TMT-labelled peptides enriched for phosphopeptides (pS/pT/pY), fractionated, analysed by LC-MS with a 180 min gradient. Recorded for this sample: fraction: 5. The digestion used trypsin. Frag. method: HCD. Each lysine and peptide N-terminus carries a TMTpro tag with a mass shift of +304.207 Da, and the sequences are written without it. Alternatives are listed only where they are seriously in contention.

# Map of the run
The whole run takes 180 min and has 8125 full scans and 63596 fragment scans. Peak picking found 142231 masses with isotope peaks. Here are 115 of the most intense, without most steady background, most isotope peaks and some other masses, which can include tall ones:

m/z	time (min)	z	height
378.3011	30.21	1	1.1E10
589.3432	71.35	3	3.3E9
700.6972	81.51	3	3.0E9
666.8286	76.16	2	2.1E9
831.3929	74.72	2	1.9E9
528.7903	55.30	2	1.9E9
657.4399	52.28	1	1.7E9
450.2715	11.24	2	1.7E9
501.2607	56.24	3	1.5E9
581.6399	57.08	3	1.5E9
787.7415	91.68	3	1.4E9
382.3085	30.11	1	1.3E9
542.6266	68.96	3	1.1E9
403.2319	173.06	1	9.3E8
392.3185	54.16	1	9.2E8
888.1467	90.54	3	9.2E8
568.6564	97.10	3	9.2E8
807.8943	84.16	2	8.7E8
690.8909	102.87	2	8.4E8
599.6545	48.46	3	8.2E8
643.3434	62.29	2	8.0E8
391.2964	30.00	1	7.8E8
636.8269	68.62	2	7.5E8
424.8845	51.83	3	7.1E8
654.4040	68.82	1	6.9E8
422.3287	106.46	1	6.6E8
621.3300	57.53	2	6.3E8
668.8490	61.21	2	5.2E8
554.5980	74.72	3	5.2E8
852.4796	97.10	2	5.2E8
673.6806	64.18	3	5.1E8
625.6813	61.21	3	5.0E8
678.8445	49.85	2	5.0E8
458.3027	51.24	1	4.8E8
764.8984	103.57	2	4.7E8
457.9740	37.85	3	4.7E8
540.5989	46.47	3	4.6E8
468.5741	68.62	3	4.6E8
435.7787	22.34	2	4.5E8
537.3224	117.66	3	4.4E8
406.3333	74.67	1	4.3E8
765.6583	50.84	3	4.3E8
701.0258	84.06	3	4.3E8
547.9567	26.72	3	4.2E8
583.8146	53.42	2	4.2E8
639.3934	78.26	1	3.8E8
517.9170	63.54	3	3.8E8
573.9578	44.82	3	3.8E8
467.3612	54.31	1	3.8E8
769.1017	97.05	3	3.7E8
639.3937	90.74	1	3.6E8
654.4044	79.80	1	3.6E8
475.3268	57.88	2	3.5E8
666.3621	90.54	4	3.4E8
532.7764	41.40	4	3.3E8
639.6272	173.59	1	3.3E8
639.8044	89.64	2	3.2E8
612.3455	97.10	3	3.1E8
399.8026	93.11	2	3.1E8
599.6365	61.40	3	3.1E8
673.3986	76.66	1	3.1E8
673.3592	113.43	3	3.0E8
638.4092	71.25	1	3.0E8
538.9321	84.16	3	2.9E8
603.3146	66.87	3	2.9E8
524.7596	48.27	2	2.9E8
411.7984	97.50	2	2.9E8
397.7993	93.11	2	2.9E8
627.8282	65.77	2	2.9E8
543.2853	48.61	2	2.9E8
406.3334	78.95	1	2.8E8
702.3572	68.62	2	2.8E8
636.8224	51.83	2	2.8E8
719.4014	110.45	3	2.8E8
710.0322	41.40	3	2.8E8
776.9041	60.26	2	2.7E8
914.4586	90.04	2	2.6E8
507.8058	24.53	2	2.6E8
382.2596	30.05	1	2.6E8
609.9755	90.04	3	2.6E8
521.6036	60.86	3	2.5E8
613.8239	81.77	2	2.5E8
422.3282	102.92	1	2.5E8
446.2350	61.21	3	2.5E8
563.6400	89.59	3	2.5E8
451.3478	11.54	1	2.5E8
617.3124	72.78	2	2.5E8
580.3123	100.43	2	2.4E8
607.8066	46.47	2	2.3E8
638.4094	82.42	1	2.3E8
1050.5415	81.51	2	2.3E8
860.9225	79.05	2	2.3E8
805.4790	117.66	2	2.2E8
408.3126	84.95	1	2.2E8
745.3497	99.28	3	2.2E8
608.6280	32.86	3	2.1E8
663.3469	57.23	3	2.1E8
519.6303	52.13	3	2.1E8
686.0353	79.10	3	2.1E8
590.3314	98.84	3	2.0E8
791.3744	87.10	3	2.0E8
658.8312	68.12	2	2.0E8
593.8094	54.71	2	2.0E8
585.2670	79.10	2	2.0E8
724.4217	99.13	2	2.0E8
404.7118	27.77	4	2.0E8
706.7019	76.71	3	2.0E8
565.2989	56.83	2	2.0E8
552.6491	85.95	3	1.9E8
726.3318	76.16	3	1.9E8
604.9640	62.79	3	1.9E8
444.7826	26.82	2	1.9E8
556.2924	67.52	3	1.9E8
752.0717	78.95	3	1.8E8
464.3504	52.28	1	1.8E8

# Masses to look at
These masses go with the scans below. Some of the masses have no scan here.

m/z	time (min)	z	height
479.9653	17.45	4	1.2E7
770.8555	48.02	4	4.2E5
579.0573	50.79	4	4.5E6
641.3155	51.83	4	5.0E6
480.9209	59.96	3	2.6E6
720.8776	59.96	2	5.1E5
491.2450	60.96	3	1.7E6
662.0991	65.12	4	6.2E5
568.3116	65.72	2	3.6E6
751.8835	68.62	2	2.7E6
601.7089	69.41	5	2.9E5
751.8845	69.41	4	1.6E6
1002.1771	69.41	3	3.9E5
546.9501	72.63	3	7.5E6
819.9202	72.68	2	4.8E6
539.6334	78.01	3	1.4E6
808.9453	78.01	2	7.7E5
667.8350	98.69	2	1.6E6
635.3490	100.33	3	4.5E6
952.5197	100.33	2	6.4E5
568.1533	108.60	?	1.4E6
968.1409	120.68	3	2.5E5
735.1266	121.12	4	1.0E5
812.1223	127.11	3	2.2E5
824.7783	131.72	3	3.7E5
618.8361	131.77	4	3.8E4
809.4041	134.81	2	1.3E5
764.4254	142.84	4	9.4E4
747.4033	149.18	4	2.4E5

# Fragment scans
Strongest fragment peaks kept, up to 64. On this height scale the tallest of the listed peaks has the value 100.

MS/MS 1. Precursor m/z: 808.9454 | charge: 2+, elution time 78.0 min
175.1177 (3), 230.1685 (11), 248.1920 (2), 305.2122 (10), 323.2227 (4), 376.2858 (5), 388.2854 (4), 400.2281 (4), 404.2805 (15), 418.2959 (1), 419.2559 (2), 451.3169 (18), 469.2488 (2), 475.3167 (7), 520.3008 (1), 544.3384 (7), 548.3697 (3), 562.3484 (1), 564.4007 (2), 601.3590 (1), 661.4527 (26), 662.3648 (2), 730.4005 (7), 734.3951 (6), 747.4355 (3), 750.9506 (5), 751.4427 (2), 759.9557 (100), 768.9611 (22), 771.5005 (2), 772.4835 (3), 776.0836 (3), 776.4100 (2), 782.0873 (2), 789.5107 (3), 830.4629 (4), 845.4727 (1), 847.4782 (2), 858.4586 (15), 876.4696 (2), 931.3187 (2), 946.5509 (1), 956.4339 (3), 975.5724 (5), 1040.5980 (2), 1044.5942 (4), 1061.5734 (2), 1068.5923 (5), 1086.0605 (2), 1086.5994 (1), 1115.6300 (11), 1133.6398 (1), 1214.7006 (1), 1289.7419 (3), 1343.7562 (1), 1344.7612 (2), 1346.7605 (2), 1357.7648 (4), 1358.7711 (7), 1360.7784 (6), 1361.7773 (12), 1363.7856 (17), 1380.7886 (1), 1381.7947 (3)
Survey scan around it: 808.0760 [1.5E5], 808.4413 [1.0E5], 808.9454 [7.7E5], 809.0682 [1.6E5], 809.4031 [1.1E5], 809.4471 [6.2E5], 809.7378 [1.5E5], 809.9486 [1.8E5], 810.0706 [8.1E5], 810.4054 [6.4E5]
Potential peptides:
  VAS[Phospho]GEQPLK (99%)
Peak annotations: 451.3169: y1 | 564.4007: y2 | 661.4527: y3 | 789.5107: y4 | 975.5724: y6 | 404.2805: b1 | 475.3167: b2 | 956.4339: b6 | 771.5005: y4-H2O | 772.4835: y4-NH3 | 1044.5942: y7-H3PO4 | 1115.6300: y8-H3PO4 | 544.3384: b3-H3PO4 | 601.3590: b4-H3PO4 | 730.4005: b5-H3PO4 | 858.4586: b6-H3PO4 | 1068.5923: b8-H3PO4 | 376.2858: a1 | 759.9557: prec-H3PO4^2+ | 305.2122: cleaved tag

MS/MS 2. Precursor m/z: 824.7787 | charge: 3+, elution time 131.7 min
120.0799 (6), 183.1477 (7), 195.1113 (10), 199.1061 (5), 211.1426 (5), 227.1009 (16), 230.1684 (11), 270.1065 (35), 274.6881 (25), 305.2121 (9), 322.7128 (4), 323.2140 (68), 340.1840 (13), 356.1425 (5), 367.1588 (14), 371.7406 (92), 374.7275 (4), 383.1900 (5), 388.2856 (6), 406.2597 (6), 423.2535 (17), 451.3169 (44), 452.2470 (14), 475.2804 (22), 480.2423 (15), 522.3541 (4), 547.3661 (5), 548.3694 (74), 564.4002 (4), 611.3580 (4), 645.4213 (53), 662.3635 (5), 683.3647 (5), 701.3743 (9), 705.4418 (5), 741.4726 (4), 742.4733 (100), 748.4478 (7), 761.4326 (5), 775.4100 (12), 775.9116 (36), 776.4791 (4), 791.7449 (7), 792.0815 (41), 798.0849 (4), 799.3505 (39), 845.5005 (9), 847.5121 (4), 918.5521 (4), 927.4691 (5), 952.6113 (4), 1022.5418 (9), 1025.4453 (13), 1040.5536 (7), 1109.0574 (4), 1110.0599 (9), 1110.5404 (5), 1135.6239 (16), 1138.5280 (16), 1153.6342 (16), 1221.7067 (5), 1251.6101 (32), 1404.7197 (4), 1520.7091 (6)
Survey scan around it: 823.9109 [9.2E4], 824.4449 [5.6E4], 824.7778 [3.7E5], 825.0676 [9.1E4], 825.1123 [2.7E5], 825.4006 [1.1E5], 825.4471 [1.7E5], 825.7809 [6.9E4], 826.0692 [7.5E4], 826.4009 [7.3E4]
Potential peptides:
  TS[Phospho]PEPELLPGDPLPPPK (99%)
Peak annotations: 451.3169: y1 | 548.3694: y2 | 274.6881: y2^2+ | 645.4213: y3 | 323.2140: y3^2+ | 742.4733: y4 | 371.7406: y4^2+ | 952.6113: y6 | 1221.7067: y9 | 611.3580: y9^2+ | 406.2597: b1 | 799.3505: b4 | 1025.4453: b6 | 1138.5280: b7 | 1251.6101: b8 | 1520.7091: b11 | 475.2804: b2-H3PO4 | 701.3743: b4-H3PO4 | 927.4691: b6-H3PO4 | 1040.5536: b7-H3PO4 | 1153.6342: b8-H3PO4 | 1110.5404: a7 | 183.1477: internal LP-CO | 195.1113: internal PP | 199.1061: internal PE-CO | 211.1426: internal LP | 227.1009: internal PE | 270.1065: internal PGD | 340.1840: internal PEL | 356.1425: internal EPE | 367.1588: internal PGDP | 383.1900: internal LPGD | 480.2423: internal PGDPL | 305.2121: cleaved tag

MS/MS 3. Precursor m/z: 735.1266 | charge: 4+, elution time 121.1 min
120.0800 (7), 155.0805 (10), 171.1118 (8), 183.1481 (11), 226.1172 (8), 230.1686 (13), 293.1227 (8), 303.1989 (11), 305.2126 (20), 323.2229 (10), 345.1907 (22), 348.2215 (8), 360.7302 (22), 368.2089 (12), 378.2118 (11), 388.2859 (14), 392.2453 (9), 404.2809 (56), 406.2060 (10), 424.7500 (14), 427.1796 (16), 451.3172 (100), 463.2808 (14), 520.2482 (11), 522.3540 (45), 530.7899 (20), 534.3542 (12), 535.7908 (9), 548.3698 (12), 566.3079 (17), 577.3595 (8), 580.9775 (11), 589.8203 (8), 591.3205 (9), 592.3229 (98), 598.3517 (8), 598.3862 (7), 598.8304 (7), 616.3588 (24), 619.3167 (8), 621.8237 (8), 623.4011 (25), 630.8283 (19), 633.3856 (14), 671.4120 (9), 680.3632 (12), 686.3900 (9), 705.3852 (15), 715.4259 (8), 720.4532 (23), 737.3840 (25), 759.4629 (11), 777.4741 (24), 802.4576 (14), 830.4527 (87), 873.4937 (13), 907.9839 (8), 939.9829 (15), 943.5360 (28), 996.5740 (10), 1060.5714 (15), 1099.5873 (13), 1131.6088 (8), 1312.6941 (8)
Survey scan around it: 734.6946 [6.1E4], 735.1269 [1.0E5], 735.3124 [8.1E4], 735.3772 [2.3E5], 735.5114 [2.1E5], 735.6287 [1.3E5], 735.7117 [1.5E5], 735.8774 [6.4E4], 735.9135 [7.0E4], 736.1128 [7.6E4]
Potential peptides:
  VPDVDISS[Phospho]PGINVEAPDIHM[Oxidation]K (80%)
  VPDVDIS[Phospho]SPGINVEAPDIHM[Oxidation]K (15%)
Peak annotations (top candidate): 451.3172: y1 | 598.3517: y2 | 368.2089: y3^2+ | 424.7500: y4^2+ | 1060.5714: y6 | 530.7899: y6^2+ | 1131.6088: y7 | 566.3079: y7^2+ | 630.8283: y8^2+ | 680.3632: y9^2+ | 737.3840: y10^2+ | 580.9775: y13^3+ | 404.2809: b1 | 616.3588: b3 | 715.4259: b4 | 830.4527: b5 | 943.5360: b6 | 534.3542: y2-CH4SO | 671.4120: y3-CH4SO | 996.5740: y6-CH4SO | 598.8304: y8-CH4SO^2+ | 621.8237: y8-H2O^2+ | 705.3852: y10-CH4SO^2+ | 1099.5873: b8-H3PO4 | 802.4576: a5 | 155.0805: internal PG | 171.1118: internal GI | 427.1796: internal PDVD | 305.2126: cleaved tag

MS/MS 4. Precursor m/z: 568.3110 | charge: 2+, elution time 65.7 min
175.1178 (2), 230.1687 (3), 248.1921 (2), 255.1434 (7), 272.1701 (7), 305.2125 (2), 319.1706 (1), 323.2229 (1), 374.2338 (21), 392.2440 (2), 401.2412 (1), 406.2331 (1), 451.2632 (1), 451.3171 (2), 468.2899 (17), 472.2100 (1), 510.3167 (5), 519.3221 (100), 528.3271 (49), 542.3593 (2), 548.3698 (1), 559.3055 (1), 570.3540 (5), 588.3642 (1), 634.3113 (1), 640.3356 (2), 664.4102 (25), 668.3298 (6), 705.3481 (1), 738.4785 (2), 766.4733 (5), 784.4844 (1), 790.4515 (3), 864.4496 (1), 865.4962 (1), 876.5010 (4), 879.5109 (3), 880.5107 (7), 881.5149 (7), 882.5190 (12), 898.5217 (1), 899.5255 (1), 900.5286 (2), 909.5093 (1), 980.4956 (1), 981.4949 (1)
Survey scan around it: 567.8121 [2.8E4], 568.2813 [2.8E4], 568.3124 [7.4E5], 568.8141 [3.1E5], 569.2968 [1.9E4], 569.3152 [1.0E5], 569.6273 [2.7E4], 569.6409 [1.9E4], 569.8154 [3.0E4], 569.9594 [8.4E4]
Potential peptides:
  S[Phospho]PVPVPR (95%)
Peak annotations: 175.1178: y1 | 272.1701: y2 | 468.2899: y4 | 664.4102: y6 | 472.2100: b1 | 668.3298: b3 | 864.4496: b5 | 255.1434: y2-NH3 | 451.2632: y4-NH3 | 570.3540: b3-H3PO4 | 766.4733: b5-H3PO4 | 640.3356: a3 | 519.3221: prec-H3PO4^2+ | 559.3055: prec-H2O^2+ | 305.2125: cleaved tag

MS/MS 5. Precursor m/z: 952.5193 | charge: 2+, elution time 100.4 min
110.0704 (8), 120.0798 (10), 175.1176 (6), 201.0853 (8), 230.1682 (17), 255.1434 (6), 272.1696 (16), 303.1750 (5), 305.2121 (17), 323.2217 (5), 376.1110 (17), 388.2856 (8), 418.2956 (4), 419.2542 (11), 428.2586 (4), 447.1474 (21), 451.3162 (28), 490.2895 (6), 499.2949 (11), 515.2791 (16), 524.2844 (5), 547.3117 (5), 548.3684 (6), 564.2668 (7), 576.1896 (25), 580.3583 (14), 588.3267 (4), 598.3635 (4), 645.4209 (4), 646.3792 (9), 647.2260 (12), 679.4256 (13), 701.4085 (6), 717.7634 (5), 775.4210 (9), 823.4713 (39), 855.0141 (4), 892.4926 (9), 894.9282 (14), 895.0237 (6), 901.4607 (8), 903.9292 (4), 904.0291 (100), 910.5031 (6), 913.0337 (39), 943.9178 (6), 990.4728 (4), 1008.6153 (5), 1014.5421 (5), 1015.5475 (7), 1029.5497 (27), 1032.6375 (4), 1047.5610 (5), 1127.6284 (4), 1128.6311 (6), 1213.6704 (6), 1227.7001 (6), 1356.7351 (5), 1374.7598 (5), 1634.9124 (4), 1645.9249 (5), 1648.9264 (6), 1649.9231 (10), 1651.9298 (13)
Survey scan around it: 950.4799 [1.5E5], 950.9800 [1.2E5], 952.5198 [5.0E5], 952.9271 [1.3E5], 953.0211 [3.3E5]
Potential peptides:
  NAGVEGS[Phospho]LIVEK (99%)
Peak annotations: 451.3162: y1 | 580.3583: y2 | 679.4256: y3 | 419.2542: b1 | 490.2895: b2 | 547.3117: b3 | 646.3792: b4 | 775.4210: b5 | 901.4607: b7-H3PO4 | 1014.5421: b8-H3PO4 | 1127.6284: b9-H3PO4 | 305.2121: cleaved tag

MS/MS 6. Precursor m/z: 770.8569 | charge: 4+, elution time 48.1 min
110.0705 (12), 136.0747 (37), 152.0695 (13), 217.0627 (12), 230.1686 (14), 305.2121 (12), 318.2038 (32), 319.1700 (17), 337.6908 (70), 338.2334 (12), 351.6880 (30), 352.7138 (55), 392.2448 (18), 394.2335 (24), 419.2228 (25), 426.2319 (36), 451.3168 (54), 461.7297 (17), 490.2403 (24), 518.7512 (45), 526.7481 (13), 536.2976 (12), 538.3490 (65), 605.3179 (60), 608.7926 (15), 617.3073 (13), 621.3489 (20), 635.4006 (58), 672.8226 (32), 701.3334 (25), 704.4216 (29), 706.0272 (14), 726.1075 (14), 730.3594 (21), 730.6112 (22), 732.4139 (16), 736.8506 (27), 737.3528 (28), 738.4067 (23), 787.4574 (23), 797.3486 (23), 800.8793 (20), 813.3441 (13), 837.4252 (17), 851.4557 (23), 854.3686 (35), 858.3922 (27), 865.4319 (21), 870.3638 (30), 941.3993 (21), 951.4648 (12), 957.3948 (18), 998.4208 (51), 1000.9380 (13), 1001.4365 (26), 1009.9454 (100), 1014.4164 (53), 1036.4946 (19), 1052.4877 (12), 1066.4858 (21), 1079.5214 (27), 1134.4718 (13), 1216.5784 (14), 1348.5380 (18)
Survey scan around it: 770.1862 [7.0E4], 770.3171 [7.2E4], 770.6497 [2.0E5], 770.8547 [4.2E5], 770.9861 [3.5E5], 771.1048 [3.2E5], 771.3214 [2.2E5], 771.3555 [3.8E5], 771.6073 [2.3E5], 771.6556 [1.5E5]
Potential peptides:
  STQSENQHQGAQDTSDLM[Oxidation]S[Phospho]PSK (99%)
Peak annotations: 451.3168: y1 | 538.3490: y2 | 635.4006: y3 | 318.2038: y3^2+ | 1001.4365: y15^2+ | 392.2448: b1 | 621.3489: b3 | 837.4252: b5 | 951.4648: b6 | 1079.5214: b7 | 1216.5784: b8 | 608.7926: b8^2+ | 672.8226: b9^2+ | 701.3334: b10^2+ | 736.8506: b11^2+ | 800.8793: b12^2+ | 858.3922: b13^2+ | 1009.9454: b16^2+ | 1066.4858: b17^2+ | 704.4216: y4-H3PO4 | 352.7138: y4-H3PO4^2+ | 851.4557: y5-H3PO4 | 426.2319: y5-H3PO4^2+ | 1000.9380: b16-H2O^2+ | 110.0705: imm(H) | 305.2121: cleaved tag | 737.3528: b11^2+ isotope

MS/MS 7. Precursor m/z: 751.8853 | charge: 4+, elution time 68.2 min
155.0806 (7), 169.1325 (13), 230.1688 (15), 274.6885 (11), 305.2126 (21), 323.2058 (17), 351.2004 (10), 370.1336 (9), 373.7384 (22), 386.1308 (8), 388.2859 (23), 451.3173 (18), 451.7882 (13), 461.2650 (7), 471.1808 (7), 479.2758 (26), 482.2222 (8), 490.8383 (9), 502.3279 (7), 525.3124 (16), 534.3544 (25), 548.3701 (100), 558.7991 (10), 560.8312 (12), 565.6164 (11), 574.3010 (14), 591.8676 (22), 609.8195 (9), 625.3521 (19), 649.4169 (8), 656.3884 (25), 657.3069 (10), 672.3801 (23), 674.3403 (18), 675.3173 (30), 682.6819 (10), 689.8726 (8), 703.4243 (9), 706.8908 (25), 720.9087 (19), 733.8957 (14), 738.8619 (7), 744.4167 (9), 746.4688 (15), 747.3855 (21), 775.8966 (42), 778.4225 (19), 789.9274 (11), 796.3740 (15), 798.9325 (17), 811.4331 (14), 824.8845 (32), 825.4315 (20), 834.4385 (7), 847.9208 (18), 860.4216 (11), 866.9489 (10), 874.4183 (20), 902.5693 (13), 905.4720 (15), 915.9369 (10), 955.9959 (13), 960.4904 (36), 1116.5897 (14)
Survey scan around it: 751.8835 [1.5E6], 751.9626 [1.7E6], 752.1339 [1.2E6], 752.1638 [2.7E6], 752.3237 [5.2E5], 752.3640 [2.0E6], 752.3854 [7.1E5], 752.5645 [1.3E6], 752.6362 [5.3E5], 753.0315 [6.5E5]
Potential peptides:
  SSPPATDPGPVPSS[Phospho]PSQEPPTKR (80%)
Peak annotations: 902.5693: y5 | 451.7882: y5^2+ | 672.3801: y9^2+ | 847.9208: y12^2+ | 565.6164: y12^3+ | 479.2758: b2 | 744.4167: b5 | 960.4904: b7 | 706.8908: y10-H3PO4^2+ | 798.9325: y12-H3PO4^2+ | 461.2650: b2-H2O | 747.3855: prec-H2O^4+ | 351.2004: internal PGPV | 482.2222: internal PPATD | 305.2126: cleaved tag

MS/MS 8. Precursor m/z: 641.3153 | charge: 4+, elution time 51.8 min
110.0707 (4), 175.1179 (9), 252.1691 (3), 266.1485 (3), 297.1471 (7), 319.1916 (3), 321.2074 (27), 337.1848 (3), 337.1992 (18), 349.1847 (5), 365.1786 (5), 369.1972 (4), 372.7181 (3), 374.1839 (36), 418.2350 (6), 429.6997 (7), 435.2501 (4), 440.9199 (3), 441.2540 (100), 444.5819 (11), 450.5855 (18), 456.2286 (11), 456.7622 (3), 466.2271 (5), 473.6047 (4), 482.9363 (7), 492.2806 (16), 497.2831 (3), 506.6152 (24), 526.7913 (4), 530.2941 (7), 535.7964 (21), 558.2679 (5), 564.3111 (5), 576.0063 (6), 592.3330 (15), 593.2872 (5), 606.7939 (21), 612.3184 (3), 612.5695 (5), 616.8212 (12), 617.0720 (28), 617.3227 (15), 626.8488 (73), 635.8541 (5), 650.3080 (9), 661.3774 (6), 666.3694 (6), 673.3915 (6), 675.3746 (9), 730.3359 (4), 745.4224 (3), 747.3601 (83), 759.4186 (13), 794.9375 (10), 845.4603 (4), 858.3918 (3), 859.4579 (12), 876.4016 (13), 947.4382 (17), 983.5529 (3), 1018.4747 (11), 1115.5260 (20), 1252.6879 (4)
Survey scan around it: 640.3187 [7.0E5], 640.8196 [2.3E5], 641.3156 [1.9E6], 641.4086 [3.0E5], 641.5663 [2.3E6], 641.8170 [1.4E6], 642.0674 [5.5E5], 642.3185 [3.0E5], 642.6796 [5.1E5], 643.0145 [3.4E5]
Potential peptides:
  RPDAPAASLS[Phospho]PPAAEPGHSGHR (95%)
Peak annotations: 175.1179: y1 | 369.1972: y3 | 456.2286: y4 | 593.2872: y5 | 297.1471: y5^2+ | 650.3080: y6 | 747.3601: y7 | 374.1839: y7^2+ | 876.4016: y8 | 947.4382: y9 | 1018.4747: y10 | 1115.5260: y11 | 558.2679: y11^2+ | 606.7939: y12^2+ | 673.3915: b3 | 337.1992: b3^2+ | 372.7181: b4^2+ | 456.7622: b6^2+ | 983.5529: b7 | 492.2806: b7^2+ | 535.7964: b8^2+ | 592.3330: b9^2+ | 730.3359: y7-NH3 | 365.1786: y7-H2O^2+ | 858.3918: y8-H2O | 429.6997: y8-H2O^2+ | 526.7913: b8-H2O^2+ | 1252.6879: b10-H3PO4 | 626.8488: b10-H3PO4^2+ | 675.3746: b11-H3PO4^2+ | 759.4186: b13-H3PO4^2+ | 794.9375: b14-H3PO4^2+ | 859.4579: b15-H3PO4^2+ | 616.8212: prec-H3PO4^4+ | 266.1485: internal PPA | 337.1848: internal PPAA | 466.2271: internal PPAAE | 110.0707: imm(H) | 617.0720: prec-H3PO4^4+ isotope | 617.3227: prec-H3PO4^4+ 2nd isotope

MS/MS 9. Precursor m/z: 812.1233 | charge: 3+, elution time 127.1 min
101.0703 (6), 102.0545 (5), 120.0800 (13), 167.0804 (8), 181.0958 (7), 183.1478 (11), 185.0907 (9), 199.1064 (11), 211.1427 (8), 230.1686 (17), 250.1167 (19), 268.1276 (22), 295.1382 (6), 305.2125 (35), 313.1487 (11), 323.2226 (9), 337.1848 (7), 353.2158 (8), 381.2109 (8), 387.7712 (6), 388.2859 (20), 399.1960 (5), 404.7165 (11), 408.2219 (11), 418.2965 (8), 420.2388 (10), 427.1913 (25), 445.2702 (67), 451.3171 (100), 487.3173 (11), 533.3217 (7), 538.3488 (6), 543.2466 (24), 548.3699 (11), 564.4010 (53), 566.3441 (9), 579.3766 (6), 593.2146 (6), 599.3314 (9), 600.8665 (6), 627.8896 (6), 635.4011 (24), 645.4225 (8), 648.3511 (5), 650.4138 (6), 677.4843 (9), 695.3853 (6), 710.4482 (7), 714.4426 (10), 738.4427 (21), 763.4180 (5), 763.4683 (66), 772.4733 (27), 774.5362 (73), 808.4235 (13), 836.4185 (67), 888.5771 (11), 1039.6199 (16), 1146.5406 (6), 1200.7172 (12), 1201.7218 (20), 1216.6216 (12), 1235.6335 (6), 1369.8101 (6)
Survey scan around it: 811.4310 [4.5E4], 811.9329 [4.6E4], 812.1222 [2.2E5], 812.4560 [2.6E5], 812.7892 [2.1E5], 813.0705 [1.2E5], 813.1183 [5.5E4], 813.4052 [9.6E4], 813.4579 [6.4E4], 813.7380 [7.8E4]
Potential peptides:
  GT[Phospho]PPVPTSLPSQNPILK (99%)
Peak annotations: 451.3171: y1 | 564.4010: y2 | 677.4843: y3 | 774.5362: y4 | 387.7712: y4^2+ | 888.5771: y5 | 1200.7172: y8 | 600.8665: y8^2+ | 543.2466: b2 | 836.4185: b5 | 445.2702: b2-H3PO4 | 738.4427: b5-H3PO4 | 1216.6216: b9-H2O | 808.4235: a5 | 167.0804: internal PS-H2O | 181.0958: internal PT-H2O | 183.1478: internal LP-CO | 185.0907: internal PS | 199.1064: internal PT | 211.1427: internal LP | 295.1382: internal PSQ-H2O | 313.1487: internal PSQ | 427.1913: internal PSQN | 101.0703: imm(Q) | 305.2125: cleaved tag

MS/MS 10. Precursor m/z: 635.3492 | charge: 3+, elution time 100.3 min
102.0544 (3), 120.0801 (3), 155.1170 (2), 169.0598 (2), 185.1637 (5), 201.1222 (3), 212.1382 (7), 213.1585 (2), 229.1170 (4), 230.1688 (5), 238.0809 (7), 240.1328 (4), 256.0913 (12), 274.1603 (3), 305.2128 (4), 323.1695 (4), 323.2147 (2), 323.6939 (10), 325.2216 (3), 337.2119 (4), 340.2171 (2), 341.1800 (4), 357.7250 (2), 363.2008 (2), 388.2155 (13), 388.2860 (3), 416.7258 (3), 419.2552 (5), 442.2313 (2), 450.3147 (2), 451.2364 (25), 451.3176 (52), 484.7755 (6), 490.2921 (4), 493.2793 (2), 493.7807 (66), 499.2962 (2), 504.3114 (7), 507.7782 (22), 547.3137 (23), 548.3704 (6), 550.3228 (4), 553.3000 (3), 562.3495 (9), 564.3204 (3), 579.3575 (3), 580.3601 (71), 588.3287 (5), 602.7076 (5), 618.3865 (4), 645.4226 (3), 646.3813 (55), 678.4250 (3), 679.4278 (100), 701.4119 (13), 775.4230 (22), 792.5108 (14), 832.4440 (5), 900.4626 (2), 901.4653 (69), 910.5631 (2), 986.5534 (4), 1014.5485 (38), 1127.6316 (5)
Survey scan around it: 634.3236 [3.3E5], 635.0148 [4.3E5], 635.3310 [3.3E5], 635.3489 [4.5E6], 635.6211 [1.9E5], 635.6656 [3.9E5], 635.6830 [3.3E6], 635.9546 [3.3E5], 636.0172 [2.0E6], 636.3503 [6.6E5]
Same neutral mass as scan 5, in a different charge state and at about the same time. The peaks in common include that scan's b1, b2, b3, b4, b5, y1, y2 and y3.
Potential peptides:
  NAGVEGS[Phospho]LIVEK (99%)
Peak annotations: 451.3176: y1 | 580.3601: y2 | 679.4278: y3 | 340.2171: y3^2+ | 792.5108: y4 | 419.2552: b1 | 490.2921: b2 | 547.3137: b3 | 646.3813: b4 | 775.4230: b5 | 832.4440: b6 | 562.3495: y2-H2O | 901.4653: b7-H3PO4 | 1014.5485: b8-H3PO4 | 1127.6316: b9-H3PO4 | 618.3865: a4 | 185.1637: internal IV-CO | 201.1222: internal VE-CO | 213.1585: internal IV | 229.1170: internal VE | 102.0544: imm(E) | 305.2128: cleaved tag

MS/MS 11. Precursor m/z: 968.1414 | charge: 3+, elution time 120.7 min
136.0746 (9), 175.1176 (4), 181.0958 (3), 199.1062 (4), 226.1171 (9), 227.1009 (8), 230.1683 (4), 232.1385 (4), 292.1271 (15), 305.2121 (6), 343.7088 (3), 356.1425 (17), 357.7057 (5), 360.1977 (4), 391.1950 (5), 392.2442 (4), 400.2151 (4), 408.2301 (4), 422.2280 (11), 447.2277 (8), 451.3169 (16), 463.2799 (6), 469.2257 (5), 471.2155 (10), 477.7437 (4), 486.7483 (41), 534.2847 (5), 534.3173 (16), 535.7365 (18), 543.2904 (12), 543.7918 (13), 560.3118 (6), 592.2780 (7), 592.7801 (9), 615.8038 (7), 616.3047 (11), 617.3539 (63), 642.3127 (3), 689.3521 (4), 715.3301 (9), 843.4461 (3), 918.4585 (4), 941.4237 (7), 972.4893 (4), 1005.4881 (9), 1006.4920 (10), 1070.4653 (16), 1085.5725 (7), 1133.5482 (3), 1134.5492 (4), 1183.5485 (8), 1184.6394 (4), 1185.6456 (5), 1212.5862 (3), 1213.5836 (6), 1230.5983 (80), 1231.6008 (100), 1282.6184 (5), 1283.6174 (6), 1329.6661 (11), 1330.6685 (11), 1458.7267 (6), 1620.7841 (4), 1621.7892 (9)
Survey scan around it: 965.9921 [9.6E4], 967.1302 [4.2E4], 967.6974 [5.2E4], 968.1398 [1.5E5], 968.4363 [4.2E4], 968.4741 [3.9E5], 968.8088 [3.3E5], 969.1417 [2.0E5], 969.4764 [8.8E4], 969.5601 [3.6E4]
Potential peptides:
  SAAT[Phospho]PEELVYQVPQSTQELSGAGR (99%)
Peak annotations: 175.1176: y1 | 232.1385: y2 | 360.1977: y4 | 447.2277: y5 | 560.3118: y6 | 689.3521: y7 | 918.4585: y9 | 1005.4881: y10 | 1133.5482: y11 | 1230.5983: y12 | 615.8038: y12^2+ | 1329.6661: y13 | 1620.7841: y15 | 392.2442: b1 | 463.2799: b2 | 534.3173: b3 | 715.3301: b4 | 941.4237: b6 | 1070.4653: b7 | 1183.5485: b8 | 1282.6184: b9 | 543.2904: y6-NH3 | 1212.5862: y12-H2O | 1213.5836: y12-NH3 | 617.3539: b4-H3PO4 | 843.4461: b6-H3PO4 | 972.4893: b7-H3PO4 | 1085.5725: b8-H3PO4 | 1184.6394: b9-H3PO4 | 199.1062: internal PE-CO | 226.1171: internal PQ | 227.1009: internal PE | 292.1271: internal YQ | 356.1425: internal PEE | 391.1950: internal VYQ | 469.2257: internal PEEL | 136.0746: imm(Y) | 305.2121: cleaved tag | 1006.4920: y10 isotope | 1134.5492: y11 isotope | 1185.6456: b9-H3PO4 isotope | 1231.6008: y12 isotope | 1283.6174: b9 isotope | 1330.6685: y13 isotope

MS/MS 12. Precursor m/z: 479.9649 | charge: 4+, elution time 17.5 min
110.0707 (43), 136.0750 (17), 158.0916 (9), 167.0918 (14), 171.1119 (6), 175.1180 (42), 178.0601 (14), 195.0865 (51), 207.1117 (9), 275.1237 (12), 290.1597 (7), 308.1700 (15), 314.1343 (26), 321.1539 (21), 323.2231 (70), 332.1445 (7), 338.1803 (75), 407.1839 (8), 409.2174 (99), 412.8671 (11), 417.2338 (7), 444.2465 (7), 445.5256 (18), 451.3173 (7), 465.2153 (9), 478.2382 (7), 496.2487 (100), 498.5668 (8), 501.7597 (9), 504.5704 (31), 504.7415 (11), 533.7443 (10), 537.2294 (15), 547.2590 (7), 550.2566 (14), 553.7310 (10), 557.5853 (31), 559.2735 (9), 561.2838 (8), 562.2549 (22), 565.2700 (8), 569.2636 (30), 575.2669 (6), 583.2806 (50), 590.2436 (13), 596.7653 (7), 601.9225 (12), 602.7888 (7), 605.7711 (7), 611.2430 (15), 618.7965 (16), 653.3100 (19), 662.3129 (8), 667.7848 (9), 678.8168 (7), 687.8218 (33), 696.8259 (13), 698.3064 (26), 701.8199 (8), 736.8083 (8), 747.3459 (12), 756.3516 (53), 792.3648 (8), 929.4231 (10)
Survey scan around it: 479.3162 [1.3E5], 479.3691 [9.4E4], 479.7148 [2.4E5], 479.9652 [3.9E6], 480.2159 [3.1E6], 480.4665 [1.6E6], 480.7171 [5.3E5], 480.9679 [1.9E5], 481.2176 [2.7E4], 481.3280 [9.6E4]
Potential peptides:
  IGHHS[Phospho]TSDDSSAYR (45%)
  IGHHSTS[Phospho]DDSSAYR (25%)
  IGHHST[Phospho]SDDSSAYR (15%)
Peak annotations (top candidate): 175.1180: y1 | 338.1803: y2 | 409.2174: y3 | 496.2487: y4 | 583.2806: y5 | 698.3064: y6 | 407.1839: b8^3+ | 667.7848: b9^2+ | 445.5256: b9^3+ | 158.0916: y1-NH3 | 321.1539: y2-NH3 | 478.2382: y4-H2O | 565.2700: y5-H2O | 561.2838: b8-H3PO4^2+ | 618.7965: b9-H3PO4^2+ | 662.3129: b10-H3PO4^2+ | 167.0918: internal GH-CO | 195.0865: internal GH | 275.1237: internal HH | 332.1445: internal GHH | 110.0707: imm(H) | 136.0750: imm(Y)

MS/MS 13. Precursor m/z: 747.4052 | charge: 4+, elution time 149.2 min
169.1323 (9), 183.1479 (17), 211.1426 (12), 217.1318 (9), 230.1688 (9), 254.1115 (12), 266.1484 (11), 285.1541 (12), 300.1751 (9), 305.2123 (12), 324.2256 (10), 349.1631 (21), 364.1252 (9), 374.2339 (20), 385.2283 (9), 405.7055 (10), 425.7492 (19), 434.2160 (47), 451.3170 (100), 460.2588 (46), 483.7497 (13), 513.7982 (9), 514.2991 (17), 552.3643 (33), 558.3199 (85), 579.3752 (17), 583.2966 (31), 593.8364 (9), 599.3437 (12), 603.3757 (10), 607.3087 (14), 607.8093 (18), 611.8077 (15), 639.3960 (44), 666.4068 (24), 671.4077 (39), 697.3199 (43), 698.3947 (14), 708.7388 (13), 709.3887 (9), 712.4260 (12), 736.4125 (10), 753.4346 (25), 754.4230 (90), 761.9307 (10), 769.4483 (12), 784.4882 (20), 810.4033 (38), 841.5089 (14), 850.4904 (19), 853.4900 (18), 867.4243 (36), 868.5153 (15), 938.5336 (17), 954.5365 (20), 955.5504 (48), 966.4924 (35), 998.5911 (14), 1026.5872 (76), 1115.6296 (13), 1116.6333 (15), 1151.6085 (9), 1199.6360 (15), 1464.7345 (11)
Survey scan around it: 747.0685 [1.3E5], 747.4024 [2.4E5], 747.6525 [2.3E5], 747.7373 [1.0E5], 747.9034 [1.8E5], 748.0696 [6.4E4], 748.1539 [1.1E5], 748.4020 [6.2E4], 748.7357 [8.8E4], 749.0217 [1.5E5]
Potential peptides:
  S[Phospho]PQLGVQAGLEPILSSATVDSTK (99%)
Peak annotations: 451.3170: y1 | 552.3643: y2 | 639.3960: y3 | 754.4230: y4 | 853.4900: y5 | 954.5365: y6 | 1199.6360: y9 | 761.9307: y12^2+ | 697.3199: b3 | 810.4033: b4 | 867.4243: b5 | 966.4924: b6 | 1464.7345: b11 | 736.4125: y4-H2O | 599.3437: b3-H3PO4 | 712.4260: b4-H3PO4 | 769.4483: b5-H3PO4 | 868.5153: b6-H3PO4 | 183.1479: internal PI-CO | 211.1426: internal PI | 285.1541: internal GVQ | 324.2256: internal PIL | 305.2123: cleaved tag

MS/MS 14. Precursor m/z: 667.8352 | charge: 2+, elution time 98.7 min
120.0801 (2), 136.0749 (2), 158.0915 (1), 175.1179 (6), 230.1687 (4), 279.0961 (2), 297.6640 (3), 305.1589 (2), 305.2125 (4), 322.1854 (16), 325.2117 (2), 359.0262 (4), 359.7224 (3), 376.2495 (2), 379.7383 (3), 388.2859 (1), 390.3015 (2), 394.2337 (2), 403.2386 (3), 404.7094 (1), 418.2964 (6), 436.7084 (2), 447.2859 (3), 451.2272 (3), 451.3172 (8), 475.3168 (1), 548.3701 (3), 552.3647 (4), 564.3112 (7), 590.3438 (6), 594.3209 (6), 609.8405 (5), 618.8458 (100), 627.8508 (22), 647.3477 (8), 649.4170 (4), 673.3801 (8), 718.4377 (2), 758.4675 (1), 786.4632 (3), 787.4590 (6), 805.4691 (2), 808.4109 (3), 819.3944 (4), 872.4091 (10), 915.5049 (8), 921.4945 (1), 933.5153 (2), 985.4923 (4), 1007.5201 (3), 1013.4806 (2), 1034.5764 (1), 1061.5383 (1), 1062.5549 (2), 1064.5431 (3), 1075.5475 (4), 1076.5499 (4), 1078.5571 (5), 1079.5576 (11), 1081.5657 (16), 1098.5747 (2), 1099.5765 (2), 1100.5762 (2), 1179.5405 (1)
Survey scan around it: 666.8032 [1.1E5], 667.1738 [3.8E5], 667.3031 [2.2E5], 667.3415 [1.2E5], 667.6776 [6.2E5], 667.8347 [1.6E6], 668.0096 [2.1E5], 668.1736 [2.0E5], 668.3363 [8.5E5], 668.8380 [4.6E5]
Potential peptides:
  IGDT[Phospho]IEFR (99%)
Peak annotations: 175.1179: y1 | 322.1854: y2 | 451.2272: y3 | 564.3112: y4 | 418.2964: b1 | 475.3168: b2 | 590.3438: b3 | 1013.4806: b6 | 158.0915: y1-NH3 | 305.1589: y2-NH3 | 647.3477: y5-H3PO4 | 819.3944: y7-H3PO4 | 673.3801: b4-H3PO4 | 786.4632: b5-H3PO4 | 915.5049: b6-H3PO4 | 390.3015: a1 | 985.4923: a6 | 618.8458: prec-H3PO4^2+ | 120.0801: imm(F) | 305.2125: cleaved tag

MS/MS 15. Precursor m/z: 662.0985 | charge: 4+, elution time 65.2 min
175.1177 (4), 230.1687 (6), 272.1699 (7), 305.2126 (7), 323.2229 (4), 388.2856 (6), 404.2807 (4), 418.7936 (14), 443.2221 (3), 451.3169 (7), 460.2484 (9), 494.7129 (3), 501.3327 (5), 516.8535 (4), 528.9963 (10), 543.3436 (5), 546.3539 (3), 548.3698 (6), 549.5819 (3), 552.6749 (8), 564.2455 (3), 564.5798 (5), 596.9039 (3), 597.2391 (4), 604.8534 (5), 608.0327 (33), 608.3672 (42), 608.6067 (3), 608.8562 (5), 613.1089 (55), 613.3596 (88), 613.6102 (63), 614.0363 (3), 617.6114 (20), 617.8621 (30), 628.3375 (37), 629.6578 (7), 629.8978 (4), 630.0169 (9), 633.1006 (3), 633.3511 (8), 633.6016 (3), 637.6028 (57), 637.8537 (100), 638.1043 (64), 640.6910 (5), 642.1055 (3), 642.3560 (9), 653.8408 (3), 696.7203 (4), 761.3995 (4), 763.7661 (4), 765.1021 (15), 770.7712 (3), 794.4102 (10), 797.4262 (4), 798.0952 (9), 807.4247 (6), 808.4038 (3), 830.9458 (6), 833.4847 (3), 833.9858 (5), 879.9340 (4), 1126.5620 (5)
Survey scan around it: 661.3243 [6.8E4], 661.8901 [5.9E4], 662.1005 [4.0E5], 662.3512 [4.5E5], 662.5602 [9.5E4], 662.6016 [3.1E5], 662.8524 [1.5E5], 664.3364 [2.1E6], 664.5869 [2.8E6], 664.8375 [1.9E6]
Potential peptides:
  VKPVGAAGAS[Phospho]RAPS[Phospho]PAPSTR (75%)
Peak annotations: 175.1177: y1 | 460.2484: y4 | 628.3375: y6 | 404.2807: b1 | 418.7936: b2^2+ | 516.8535: b4^2+ | 443.2221: y4-NH3 | 794.4102: y8-H3PO4 | 637.6028: prec-H3PO4^4+ | 305.2126: cleaved tag | 637.8537: prec-H3PO4^4+ isotope | 638.1043: prec-H3PO4^4+ 2nd isotope

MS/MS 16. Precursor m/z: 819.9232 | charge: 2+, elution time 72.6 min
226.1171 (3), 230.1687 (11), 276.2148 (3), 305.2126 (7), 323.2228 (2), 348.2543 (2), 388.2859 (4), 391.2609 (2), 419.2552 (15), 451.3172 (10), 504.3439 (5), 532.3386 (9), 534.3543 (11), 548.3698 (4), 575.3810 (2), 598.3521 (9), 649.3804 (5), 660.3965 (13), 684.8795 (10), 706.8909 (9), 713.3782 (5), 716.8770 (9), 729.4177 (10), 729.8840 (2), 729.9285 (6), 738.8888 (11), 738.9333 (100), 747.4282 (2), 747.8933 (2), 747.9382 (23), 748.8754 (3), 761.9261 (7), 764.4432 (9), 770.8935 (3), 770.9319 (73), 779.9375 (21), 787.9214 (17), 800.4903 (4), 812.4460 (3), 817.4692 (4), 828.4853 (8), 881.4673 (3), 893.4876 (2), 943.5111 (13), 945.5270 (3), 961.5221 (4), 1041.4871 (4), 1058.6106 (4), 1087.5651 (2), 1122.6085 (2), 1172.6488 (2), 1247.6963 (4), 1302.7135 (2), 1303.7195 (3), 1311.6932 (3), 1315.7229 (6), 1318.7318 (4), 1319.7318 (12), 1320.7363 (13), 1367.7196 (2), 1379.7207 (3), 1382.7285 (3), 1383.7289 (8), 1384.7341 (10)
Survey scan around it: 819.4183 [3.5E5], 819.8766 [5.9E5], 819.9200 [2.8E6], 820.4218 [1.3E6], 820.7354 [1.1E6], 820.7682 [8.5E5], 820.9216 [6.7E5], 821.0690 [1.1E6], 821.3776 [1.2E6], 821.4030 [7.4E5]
Potential peptides:
  NLQS[Phospho]VDM[Oxidation]K (98%)
Peak annotations: 451.3172: y1 | 598.3521: y2 | 713.3782: y3 | 812.4460: y4 | 419.2552: b1 | 532.3386: b2 | 660.3965: b3 | 1041.4871: b6 | 534.3543: y2-CH4SO | 649.3804: y3-CH4SO | 881.4673: y5-H3PO4 | 1122.6085: y7-H3PO4 | 729.4177: b4-H3PO4 | 828.4853: b5-H3PO4 | 943.5111: b6-H3PO4 | 391.2609: a1 | 504.3439: a2 | 770.9319: prec-H3PO4^2+ | 787.9214: prec-CH4SO^2+ | 305.2126: cleaved tag

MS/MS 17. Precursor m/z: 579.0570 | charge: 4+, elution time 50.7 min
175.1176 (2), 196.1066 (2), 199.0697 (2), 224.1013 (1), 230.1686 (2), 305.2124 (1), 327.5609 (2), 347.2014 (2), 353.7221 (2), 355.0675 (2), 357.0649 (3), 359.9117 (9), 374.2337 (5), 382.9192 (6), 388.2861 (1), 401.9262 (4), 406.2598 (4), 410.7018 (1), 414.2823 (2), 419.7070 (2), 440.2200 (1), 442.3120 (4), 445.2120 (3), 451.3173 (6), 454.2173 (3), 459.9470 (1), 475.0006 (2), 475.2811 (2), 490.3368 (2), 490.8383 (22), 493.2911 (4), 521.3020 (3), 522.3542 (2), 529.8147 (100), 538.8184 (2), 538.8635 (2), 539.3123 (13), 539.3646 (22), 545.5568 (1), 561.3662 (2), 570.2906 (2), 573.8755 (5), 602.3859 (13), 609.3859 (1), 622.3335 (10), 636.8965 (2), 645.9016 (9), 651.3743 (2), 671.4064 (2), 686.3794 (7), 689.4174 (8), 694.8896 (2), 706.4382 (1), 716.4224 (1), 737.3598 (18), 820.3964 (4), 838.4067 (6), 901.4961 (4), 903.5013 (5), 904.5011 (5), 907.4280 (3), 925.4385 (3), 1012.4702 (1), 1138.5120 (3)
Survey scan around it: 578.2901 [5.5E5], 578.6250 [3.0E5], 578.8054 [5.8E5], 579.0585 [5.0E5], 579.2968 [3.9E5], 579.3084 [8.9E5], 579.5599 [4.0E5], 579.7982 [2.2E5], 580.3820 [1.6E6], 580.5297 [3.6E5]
Potential peptides:
  TSEDTSSGS[Phospho]PPKK (99%)
Peak annotations: 451.3173: y1 | 442.3120: y2^2+ | 490.8383: y3^2+ | 327.5609: y3^3+ | 539.3646: y4^2+ | 359.9117: y4^3+ | 651.3743: y6^2+ | 694.8896: y7^2+ | 406.2598: b1 | 493.2911: b2 | 622.3335: b3 | 737.3598: b4 | 838.4067: b5 | 925.4385: b6 | 1012.4702: b7 | 573.8755: y5-H3PO4^2+ | 602.3859: y6-H3PO4^2+ | 645.9016: y7-H3PO4^2+ | 686.3794: y7-NH3^2+ | 689.4174: y8-H3PO4^2+ | 475.2811: b2-H2O | 820.3964: b5-H2O | 907.4280: b6-H2O | 1138.5120: b9-H3PO4 | 305.2124: cleaved tag

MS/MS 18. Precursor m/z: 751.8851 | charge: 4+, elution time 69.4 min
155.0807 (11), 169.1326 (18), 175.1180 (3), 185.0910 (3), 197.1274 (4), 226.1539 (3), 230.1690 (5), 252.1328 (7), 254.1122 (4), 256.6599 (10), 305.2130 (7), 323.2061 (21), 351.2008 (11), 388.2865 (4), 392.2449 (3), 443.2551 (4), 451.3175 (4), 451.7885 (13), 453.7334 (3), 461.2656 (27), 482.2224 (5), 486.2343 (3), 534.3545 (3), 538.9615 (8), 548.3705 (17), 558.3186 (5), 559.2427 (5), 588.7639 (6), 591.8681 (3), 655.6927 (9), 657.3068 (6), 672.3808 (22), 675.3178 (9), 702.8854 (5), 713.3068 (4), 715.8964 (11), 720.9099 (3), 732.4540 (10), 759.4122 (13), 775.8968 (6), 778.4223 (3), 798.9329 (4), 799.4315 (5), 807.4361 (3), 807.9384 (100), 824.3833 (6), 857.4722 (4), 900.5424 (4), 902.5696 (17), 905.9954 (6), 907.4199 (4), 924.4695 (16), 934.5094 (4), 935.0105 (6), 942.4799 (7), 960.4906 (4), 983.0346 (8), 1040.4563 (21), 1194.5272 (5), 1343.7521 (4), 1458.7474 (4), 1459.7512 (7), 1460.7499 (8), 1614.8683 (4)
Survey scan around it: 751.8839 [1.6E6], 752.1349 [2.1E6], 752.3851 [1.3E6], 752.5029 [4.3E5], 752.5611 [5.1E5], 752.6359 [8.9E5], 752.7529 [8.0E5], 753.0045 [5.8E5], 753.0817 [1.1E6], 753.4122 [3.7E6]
Potential peptides:
  SS[Phospho]PPATDPGPVPSSPSQEPPTKR (98%)
Peak annotations: 175.1180: y1 | 902.5696: y5 | 451.7885: y5^2+ | 1343.7521: y9 | 672.3808: y9^2+ | 715.8964: y10^2+ | 759.4122: y11^2+ | 1614.8683: y12 | 807.9384: y12^2+ | 538.9615: y12^3+ | 857.4722: y13^2+ | 905.9954: y14^2+ | 934.5094: y15^2+ | 983.0346: y16^2+ | 655.6927: y16^3+ | 392.2449: b1 | 559.2427: b2 | 824.3833: b5 | 1040.4563: b7 | 1194.5272: b9 | 798.9329: y12-H2O^2+ | 799.4315: y12-NH3^2+ | 461.2656: b2-H3PO4 | 558.3186: b3-H3PO4 | 907.4199: b6-H2O | 942.4799: b7-H3PO4 | 155.0807: internal PG | 169.1326: internal PV-CO | 185.0910: internal PS | 197.1274: internal PV | 252.1328: internal PGP | 351.2008: internal PGPV | 482.2224: internal PPATD | 534.3545: internal TK | 305.2130: cleaved tag | 935.0105: y15^2+ isotope

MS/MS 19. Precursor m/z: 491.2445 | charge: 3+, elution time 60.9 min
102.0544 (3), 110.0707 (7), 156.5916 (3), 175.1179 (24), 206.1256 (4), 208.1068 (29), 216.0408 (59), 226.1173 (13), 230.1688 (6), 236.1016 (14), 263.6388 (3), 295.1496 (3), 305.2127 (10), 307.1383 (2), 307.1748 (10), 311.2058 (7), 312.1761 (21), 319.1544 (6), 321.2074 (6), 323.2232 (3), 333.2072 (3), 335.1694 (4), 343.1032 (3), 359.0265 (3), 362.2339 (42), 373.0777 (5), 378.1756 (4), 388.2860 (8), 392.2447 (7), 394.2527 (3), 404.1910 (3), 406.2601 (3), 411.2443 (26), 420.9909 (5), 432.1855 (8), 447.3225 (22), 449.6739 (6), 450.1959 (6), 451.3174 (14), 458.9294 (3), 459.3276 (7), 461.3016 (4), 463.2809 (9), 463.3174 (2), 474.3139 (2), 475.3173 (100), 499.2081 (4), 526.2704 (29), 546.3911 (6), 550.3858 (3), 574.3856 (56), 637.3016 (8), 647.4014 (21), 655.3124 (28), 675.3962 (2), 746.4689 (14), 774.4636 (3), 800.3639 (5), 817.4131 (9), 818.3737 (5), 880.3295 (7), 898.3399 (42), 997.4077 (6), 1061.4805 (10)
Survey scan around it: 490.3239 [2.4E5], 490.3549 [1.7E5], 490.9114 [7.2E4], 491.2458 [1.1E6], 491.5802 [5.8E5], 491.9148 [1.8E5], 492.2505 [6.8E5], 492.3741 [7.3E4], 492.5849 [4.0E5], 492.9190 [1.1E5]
Potential peptides:
  GLVY[Phospho]EDVHR (99%)
Peak annotations: 175.1179: y1 | 312.1761: y2 | 156.5916: y2^2+ | 411.2443: y3 | 206.1256: y3^2+ | 526.2704: y4 | 263.6388: y4^2+ | 655.3124: y5 | 898.3399: y6 | 449.6739: y6^2+ | 997.4077: y7 | 499.2081: y7^2+ | 362.2339: b1 | 475.3173: b2 | 574.3856: b3 | 817.4131: b4 | 1061.4805: b6 | 295.1496: y2-NH3 | 637.3016: y5-H2O | 319.1544: y5-H2O^2+ | 880.3295: y6-H2O | 447.3225: a2 | 546.3911: a3 | 343.1032: internal VY[Phospho] | 373.0777: internal Y[Phospho]E | 102.0544: imm(E) | 110.0707: imm(H) | 216.0408: imm(Y(ph)) | 305.2127: cleaved tag

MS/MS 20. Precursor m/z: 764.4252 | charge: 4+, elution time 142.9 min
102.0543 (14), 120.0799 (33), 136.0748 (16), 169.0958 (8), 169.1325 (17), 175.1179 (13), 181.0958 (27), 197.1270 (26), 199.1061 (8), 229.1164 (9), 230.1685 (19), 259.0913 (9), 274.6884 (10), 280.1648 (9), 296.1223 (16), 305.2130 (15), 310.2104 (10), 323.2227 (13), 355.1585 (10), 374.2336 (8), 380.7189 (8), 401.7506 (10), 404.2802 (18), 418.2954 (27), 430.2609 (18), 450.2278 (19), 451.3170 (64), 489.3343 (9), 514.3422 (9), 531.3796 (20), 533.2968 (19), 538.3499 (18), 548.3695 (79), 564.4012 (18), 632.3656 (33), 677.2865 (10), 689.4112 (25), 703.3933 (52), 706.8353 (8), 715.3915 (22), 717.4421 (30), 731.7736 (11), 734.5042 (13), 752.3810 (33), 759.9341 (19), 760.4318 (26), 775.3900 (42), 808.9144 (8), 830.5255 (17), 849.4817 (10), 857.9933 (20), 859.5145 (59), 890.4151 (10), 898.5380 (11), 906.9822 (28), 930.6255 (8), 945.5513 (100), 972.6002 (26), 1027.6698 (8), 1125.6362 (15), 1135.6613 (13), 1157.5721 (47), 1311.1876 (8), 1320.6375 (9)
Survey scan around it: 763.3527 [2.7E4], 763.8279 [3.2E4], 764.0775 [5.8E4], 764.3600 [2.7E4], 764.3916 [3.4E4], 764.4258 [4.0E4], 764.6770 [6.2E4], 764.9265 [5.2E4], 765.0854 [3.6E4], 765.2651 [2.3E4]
Potential peptides:
  LIGELDPTVPVIPNNS[Phospho]IHNVPK (90%)
Peak annotations: 451.3170: y1 | 548.3695: y2 | 274.6884: y2^2+ | 898.5380: y5 | 752.3810: y10^2+ | 906.9822: y13^2+ | 418.2954: b1 | 531.3796: b2 | 717.4421: b4 | 830.5255: b5 | 945.5513: b6 | 703.3933: y10-H3PO4^2+ | 857.9933: y13-H3PO4^2+ | 1125.6362: b8-H2O | 310.2104: internal PVI | 102.0543: imm(E) | 305.2130: cleaved tag

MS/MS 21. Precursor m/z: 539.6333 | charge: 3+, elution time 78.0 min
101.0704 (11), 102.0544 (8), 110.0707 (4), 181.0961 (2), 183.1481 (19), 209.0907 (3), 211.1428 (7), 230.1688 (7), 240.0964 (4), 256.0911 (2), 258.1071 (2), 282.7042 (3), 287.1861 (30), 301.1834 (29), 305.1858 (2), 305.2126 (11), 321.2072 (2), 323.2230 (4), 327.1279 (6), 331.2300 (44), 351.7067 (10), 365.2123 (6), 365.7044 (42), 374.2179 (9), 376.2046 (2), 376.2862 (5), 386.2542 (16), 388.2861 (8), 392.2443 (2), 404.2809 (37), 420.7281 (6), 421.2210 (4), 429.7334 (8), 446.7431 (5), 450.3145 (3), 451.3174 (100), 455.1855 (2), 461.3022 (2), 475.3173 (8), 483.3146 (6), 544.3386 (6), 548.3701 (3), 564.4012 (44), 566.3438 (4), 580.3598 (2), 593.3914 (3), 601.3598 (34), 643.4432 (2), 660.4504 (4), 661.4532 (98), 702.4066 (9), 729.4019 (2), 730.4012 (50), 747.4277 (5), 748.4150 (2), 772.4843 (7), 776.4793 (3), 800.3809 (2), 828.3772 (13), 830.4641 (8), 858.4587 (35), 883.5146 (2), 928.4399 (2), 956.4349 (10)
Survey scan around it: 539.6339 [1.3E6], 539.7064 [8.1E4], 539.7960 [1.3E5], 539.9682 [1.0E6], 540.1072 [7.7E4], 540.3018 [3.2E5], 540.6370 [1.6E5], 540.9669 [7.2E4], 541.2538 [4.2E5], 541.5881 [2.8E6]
Same neutral mass as scan 1, in a different charge state and at about the same time. Recurring here: that scan's b1, b2, b6, y1, y2 and y3.
Potential peptides:
  VAS[Phospho]GEQPLK (99%)
Peak annotations: 451.3174: y1 | 564.4012: y2 | 282.7042: y2^2+ | 661.4532: y3 | 331.2300: y3^2+ | 404.2809: b1 | 475.3173: b2 | 828.3772: b5 | 956.4349: b6 | 643.4432: y3-H2O | 772.4843: y4-NH3 | 544.3386: b3-H3PO4 | 601.3598: b4-H3PO4 | 730.4012: b5-H3PO4 | 858.4587: b6-H3PO4 | 376.2862: a1 | 800.3809: a5 | 928.4399: a6 | 183.1481: internal PL-CO | 211.1428: internal PL | 240.0964: internal EQ-H2O | 258.1071: internal EQ | 101.0704: imm(Q) | 102.0544: imm(E) | 305.2126: cleaved tag

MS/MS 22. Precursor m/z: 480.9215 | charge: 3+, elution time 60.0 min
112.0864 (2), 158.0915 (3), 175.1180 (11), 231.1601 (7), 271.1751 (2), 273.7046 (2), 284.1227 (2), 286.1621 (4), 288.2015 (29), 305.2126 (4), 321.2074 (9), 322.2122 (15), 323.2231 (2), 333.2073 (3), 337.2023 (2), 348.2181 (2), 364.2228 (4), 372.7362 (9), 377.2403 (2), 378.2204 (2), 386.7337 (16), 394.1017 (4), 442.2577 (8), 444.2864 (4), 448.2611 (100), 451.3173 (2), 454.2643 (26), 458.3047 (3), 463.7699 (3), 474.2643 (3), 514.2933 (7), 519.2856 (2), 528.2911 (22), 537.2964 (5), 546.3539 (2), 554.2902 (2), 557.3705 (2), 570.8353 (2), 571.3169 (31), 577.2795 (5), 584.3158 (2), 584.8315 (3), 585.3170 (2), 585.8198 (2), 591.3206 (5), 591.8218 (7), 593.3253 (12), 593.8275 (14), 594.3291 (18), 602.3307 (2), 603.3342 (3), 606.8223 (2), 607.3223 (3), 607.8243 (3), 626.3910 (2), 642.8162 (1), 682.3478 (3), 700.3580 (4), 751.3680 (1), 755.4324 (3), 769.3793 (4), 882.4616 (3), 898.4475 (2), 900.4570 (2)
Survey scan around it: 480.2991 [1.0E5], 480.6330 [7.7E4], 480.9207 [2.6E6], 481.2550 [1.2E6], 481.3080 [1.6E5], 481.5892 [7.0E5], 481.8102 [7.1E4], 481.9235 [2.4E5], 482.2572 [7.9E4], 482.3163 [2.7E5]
Potential peptides:
  RLS[Phospho]EPGELR (99%)
Peak annotations: 175.1180: y1 | 288.2015: y2 | 474.2643: y4 | 571.3169: y5 | 286.1621: y5^2+ | 700.3580: y6 | 231.1601: b1^2+ | 577.2795: b7^2+ | 158.0915: y1-NH3 | 271.1751: y2-NH3 | 554.2902: y5-NH3 | 682.3478: y6-H2O | 769.3793: y7-H3PO4 | 882.4616: y8-H3PO4 | 557.3705: b2-NH3 | 322.2122: b3-H3PO4^2+ | 386.7337: b4-H3PO4^2+ | 463.7699: b6-H3PO4^2+ | 528.2911: b7-H3PO4^2+ | 584.8315: b8-H3PO4^2+ | 448.2611: prec-H3PO4^3+ | 284.1227: internal EPG | 394.1017: internal S[Phospho]EP | 112.0864: imm(R-NH3) | 305.2126: cleaved tag

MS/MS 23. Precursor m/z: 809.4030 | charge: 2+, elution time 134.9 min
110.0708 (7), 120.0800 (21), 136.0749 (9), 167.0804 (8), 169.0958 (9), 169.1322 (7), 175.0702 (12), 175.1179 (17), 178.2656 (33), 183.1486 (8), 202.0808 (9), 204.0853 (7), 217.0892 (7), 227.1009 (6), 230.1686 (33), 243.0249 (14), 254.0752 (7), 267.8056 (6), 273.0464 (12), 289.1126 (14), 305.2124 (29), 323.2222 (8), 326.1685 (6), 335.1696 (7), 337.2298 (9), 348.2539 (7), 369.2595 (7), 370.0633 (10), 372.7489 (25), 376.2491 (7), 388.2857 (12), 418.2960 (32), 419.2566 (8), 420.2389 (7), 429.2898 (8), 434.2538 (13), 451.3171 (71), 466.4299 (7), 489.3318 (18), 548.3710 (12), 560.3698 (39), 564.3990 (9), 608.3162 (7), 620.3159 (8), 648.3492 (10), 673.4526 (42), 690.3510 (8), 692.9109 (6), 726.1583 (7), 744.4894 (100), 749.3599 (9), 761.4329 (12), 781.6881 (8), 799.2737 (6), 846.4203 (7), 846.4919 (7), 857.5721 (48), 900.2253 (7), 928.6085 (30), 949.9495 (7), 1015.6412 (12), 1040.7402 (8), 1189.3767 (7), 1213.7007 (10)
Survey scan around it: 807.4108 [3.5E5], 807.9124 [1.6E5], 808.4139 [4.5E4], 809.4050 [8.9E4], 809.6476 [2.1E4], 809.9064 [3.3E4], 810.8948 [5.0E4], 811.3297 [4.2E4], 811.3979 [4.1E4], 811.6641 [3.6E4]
Potential peptides:
  LAALALASSENSS[Phospho] (60%)
  LAALALASSENS[Phospho]S (40%)
Peak annotations (top candidate): 273.0464: y2 | 418.2960: b1 | 489.3318: b2 | 560.3698: b3 | 673.4526: b4 | 744.4894: b5 | 857.5721: b6 | 928.6085: b7 | 1015.6412: b8 | 175.0702: y2-H3PO4 | 289.1126: y3-H3PO4 | 370.0633: y3-NH3 | 1213.7007: b10-H2O | 305.2124: cleaved tag

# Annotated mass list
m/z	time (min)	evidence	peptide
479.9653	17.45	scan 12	IGHHS[Phospho]TSDDSSAYR (only a guess)
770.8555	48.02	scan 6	STQSENQHQGAQDTSDLM[Oxidation]S[Phospho]PSK
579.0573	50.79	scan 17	TSEDTSSGS[Phospho]PPKK
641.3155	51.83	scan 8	RPDAPAASLS[Phospho]PPAAEPGHSGHR
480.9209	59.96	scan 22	RLS[Phospho]EPGELR
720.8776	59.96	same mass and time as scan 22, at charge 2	RLS[Phospho]EPGELR
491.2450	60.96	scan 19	GLVY[Phospho]EDVHR
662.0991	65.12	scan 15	VKPVGAAGAS[Phospho]RAPS[Phospho]PAPSTR (uncertain)
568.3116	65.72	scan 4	S[Phospho]PVPVPR
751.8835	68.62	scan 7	SSPPATDPGPVPSS[Phospho]PSQEPPTKR (uncertain)
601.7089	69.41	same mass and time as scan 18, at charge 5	SS[Phospho]PPATDPGPVPSSPSQEPPTKR
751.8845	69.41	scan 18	SS[Phospho]PPATDPGPVPSSPSQEPPTKR
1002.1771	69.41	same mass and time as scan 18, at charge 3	SS[Phospho]PPATDPGPVPSSPSQEPPTKR
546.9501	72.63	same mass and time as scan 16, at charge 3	NLQS[Phospho]VDM[Oxidation]K
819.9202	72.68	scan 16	NLQS[Phospho]VDM[Oxidation]K
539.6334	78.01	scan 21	VAS[Phospho]GEQPLK
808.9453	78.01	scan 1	VAS[Phospho]GEQPLK
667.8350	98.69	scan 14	IGDT[Phospho]IEFR
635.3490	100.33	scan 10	NAGVEGS[Phospho]LIVEK
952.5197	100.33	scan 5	NAGVEGS[Phospho]LIVEK
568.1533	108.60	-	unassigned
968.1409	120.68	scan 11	SAAT[Phospho]PEELVYQVPQSTQELSGAGR
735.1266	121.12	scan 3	VPDVDISS[Phospho]PGINVEAPDIHM[Oxidation]K (site uncertain)
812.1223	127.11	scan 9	GT[Phospho]PPVPTSLPSQNPILK
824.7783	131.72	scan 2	TS[Phospho]PEPELLPGDPLPPPK
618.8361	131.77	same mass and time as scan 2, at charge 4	TS[Phospho]PEPELLPGDPLPPPK
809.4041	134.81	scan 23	LAALALASSENSS[Phospho] (site uncertain)
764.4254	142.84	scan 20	LIGELDPTVPVIPNNS[Phospho]IHNVPK
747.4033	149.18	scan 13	S[Phospho]PQLGVQAGLEPILSSATVDSTK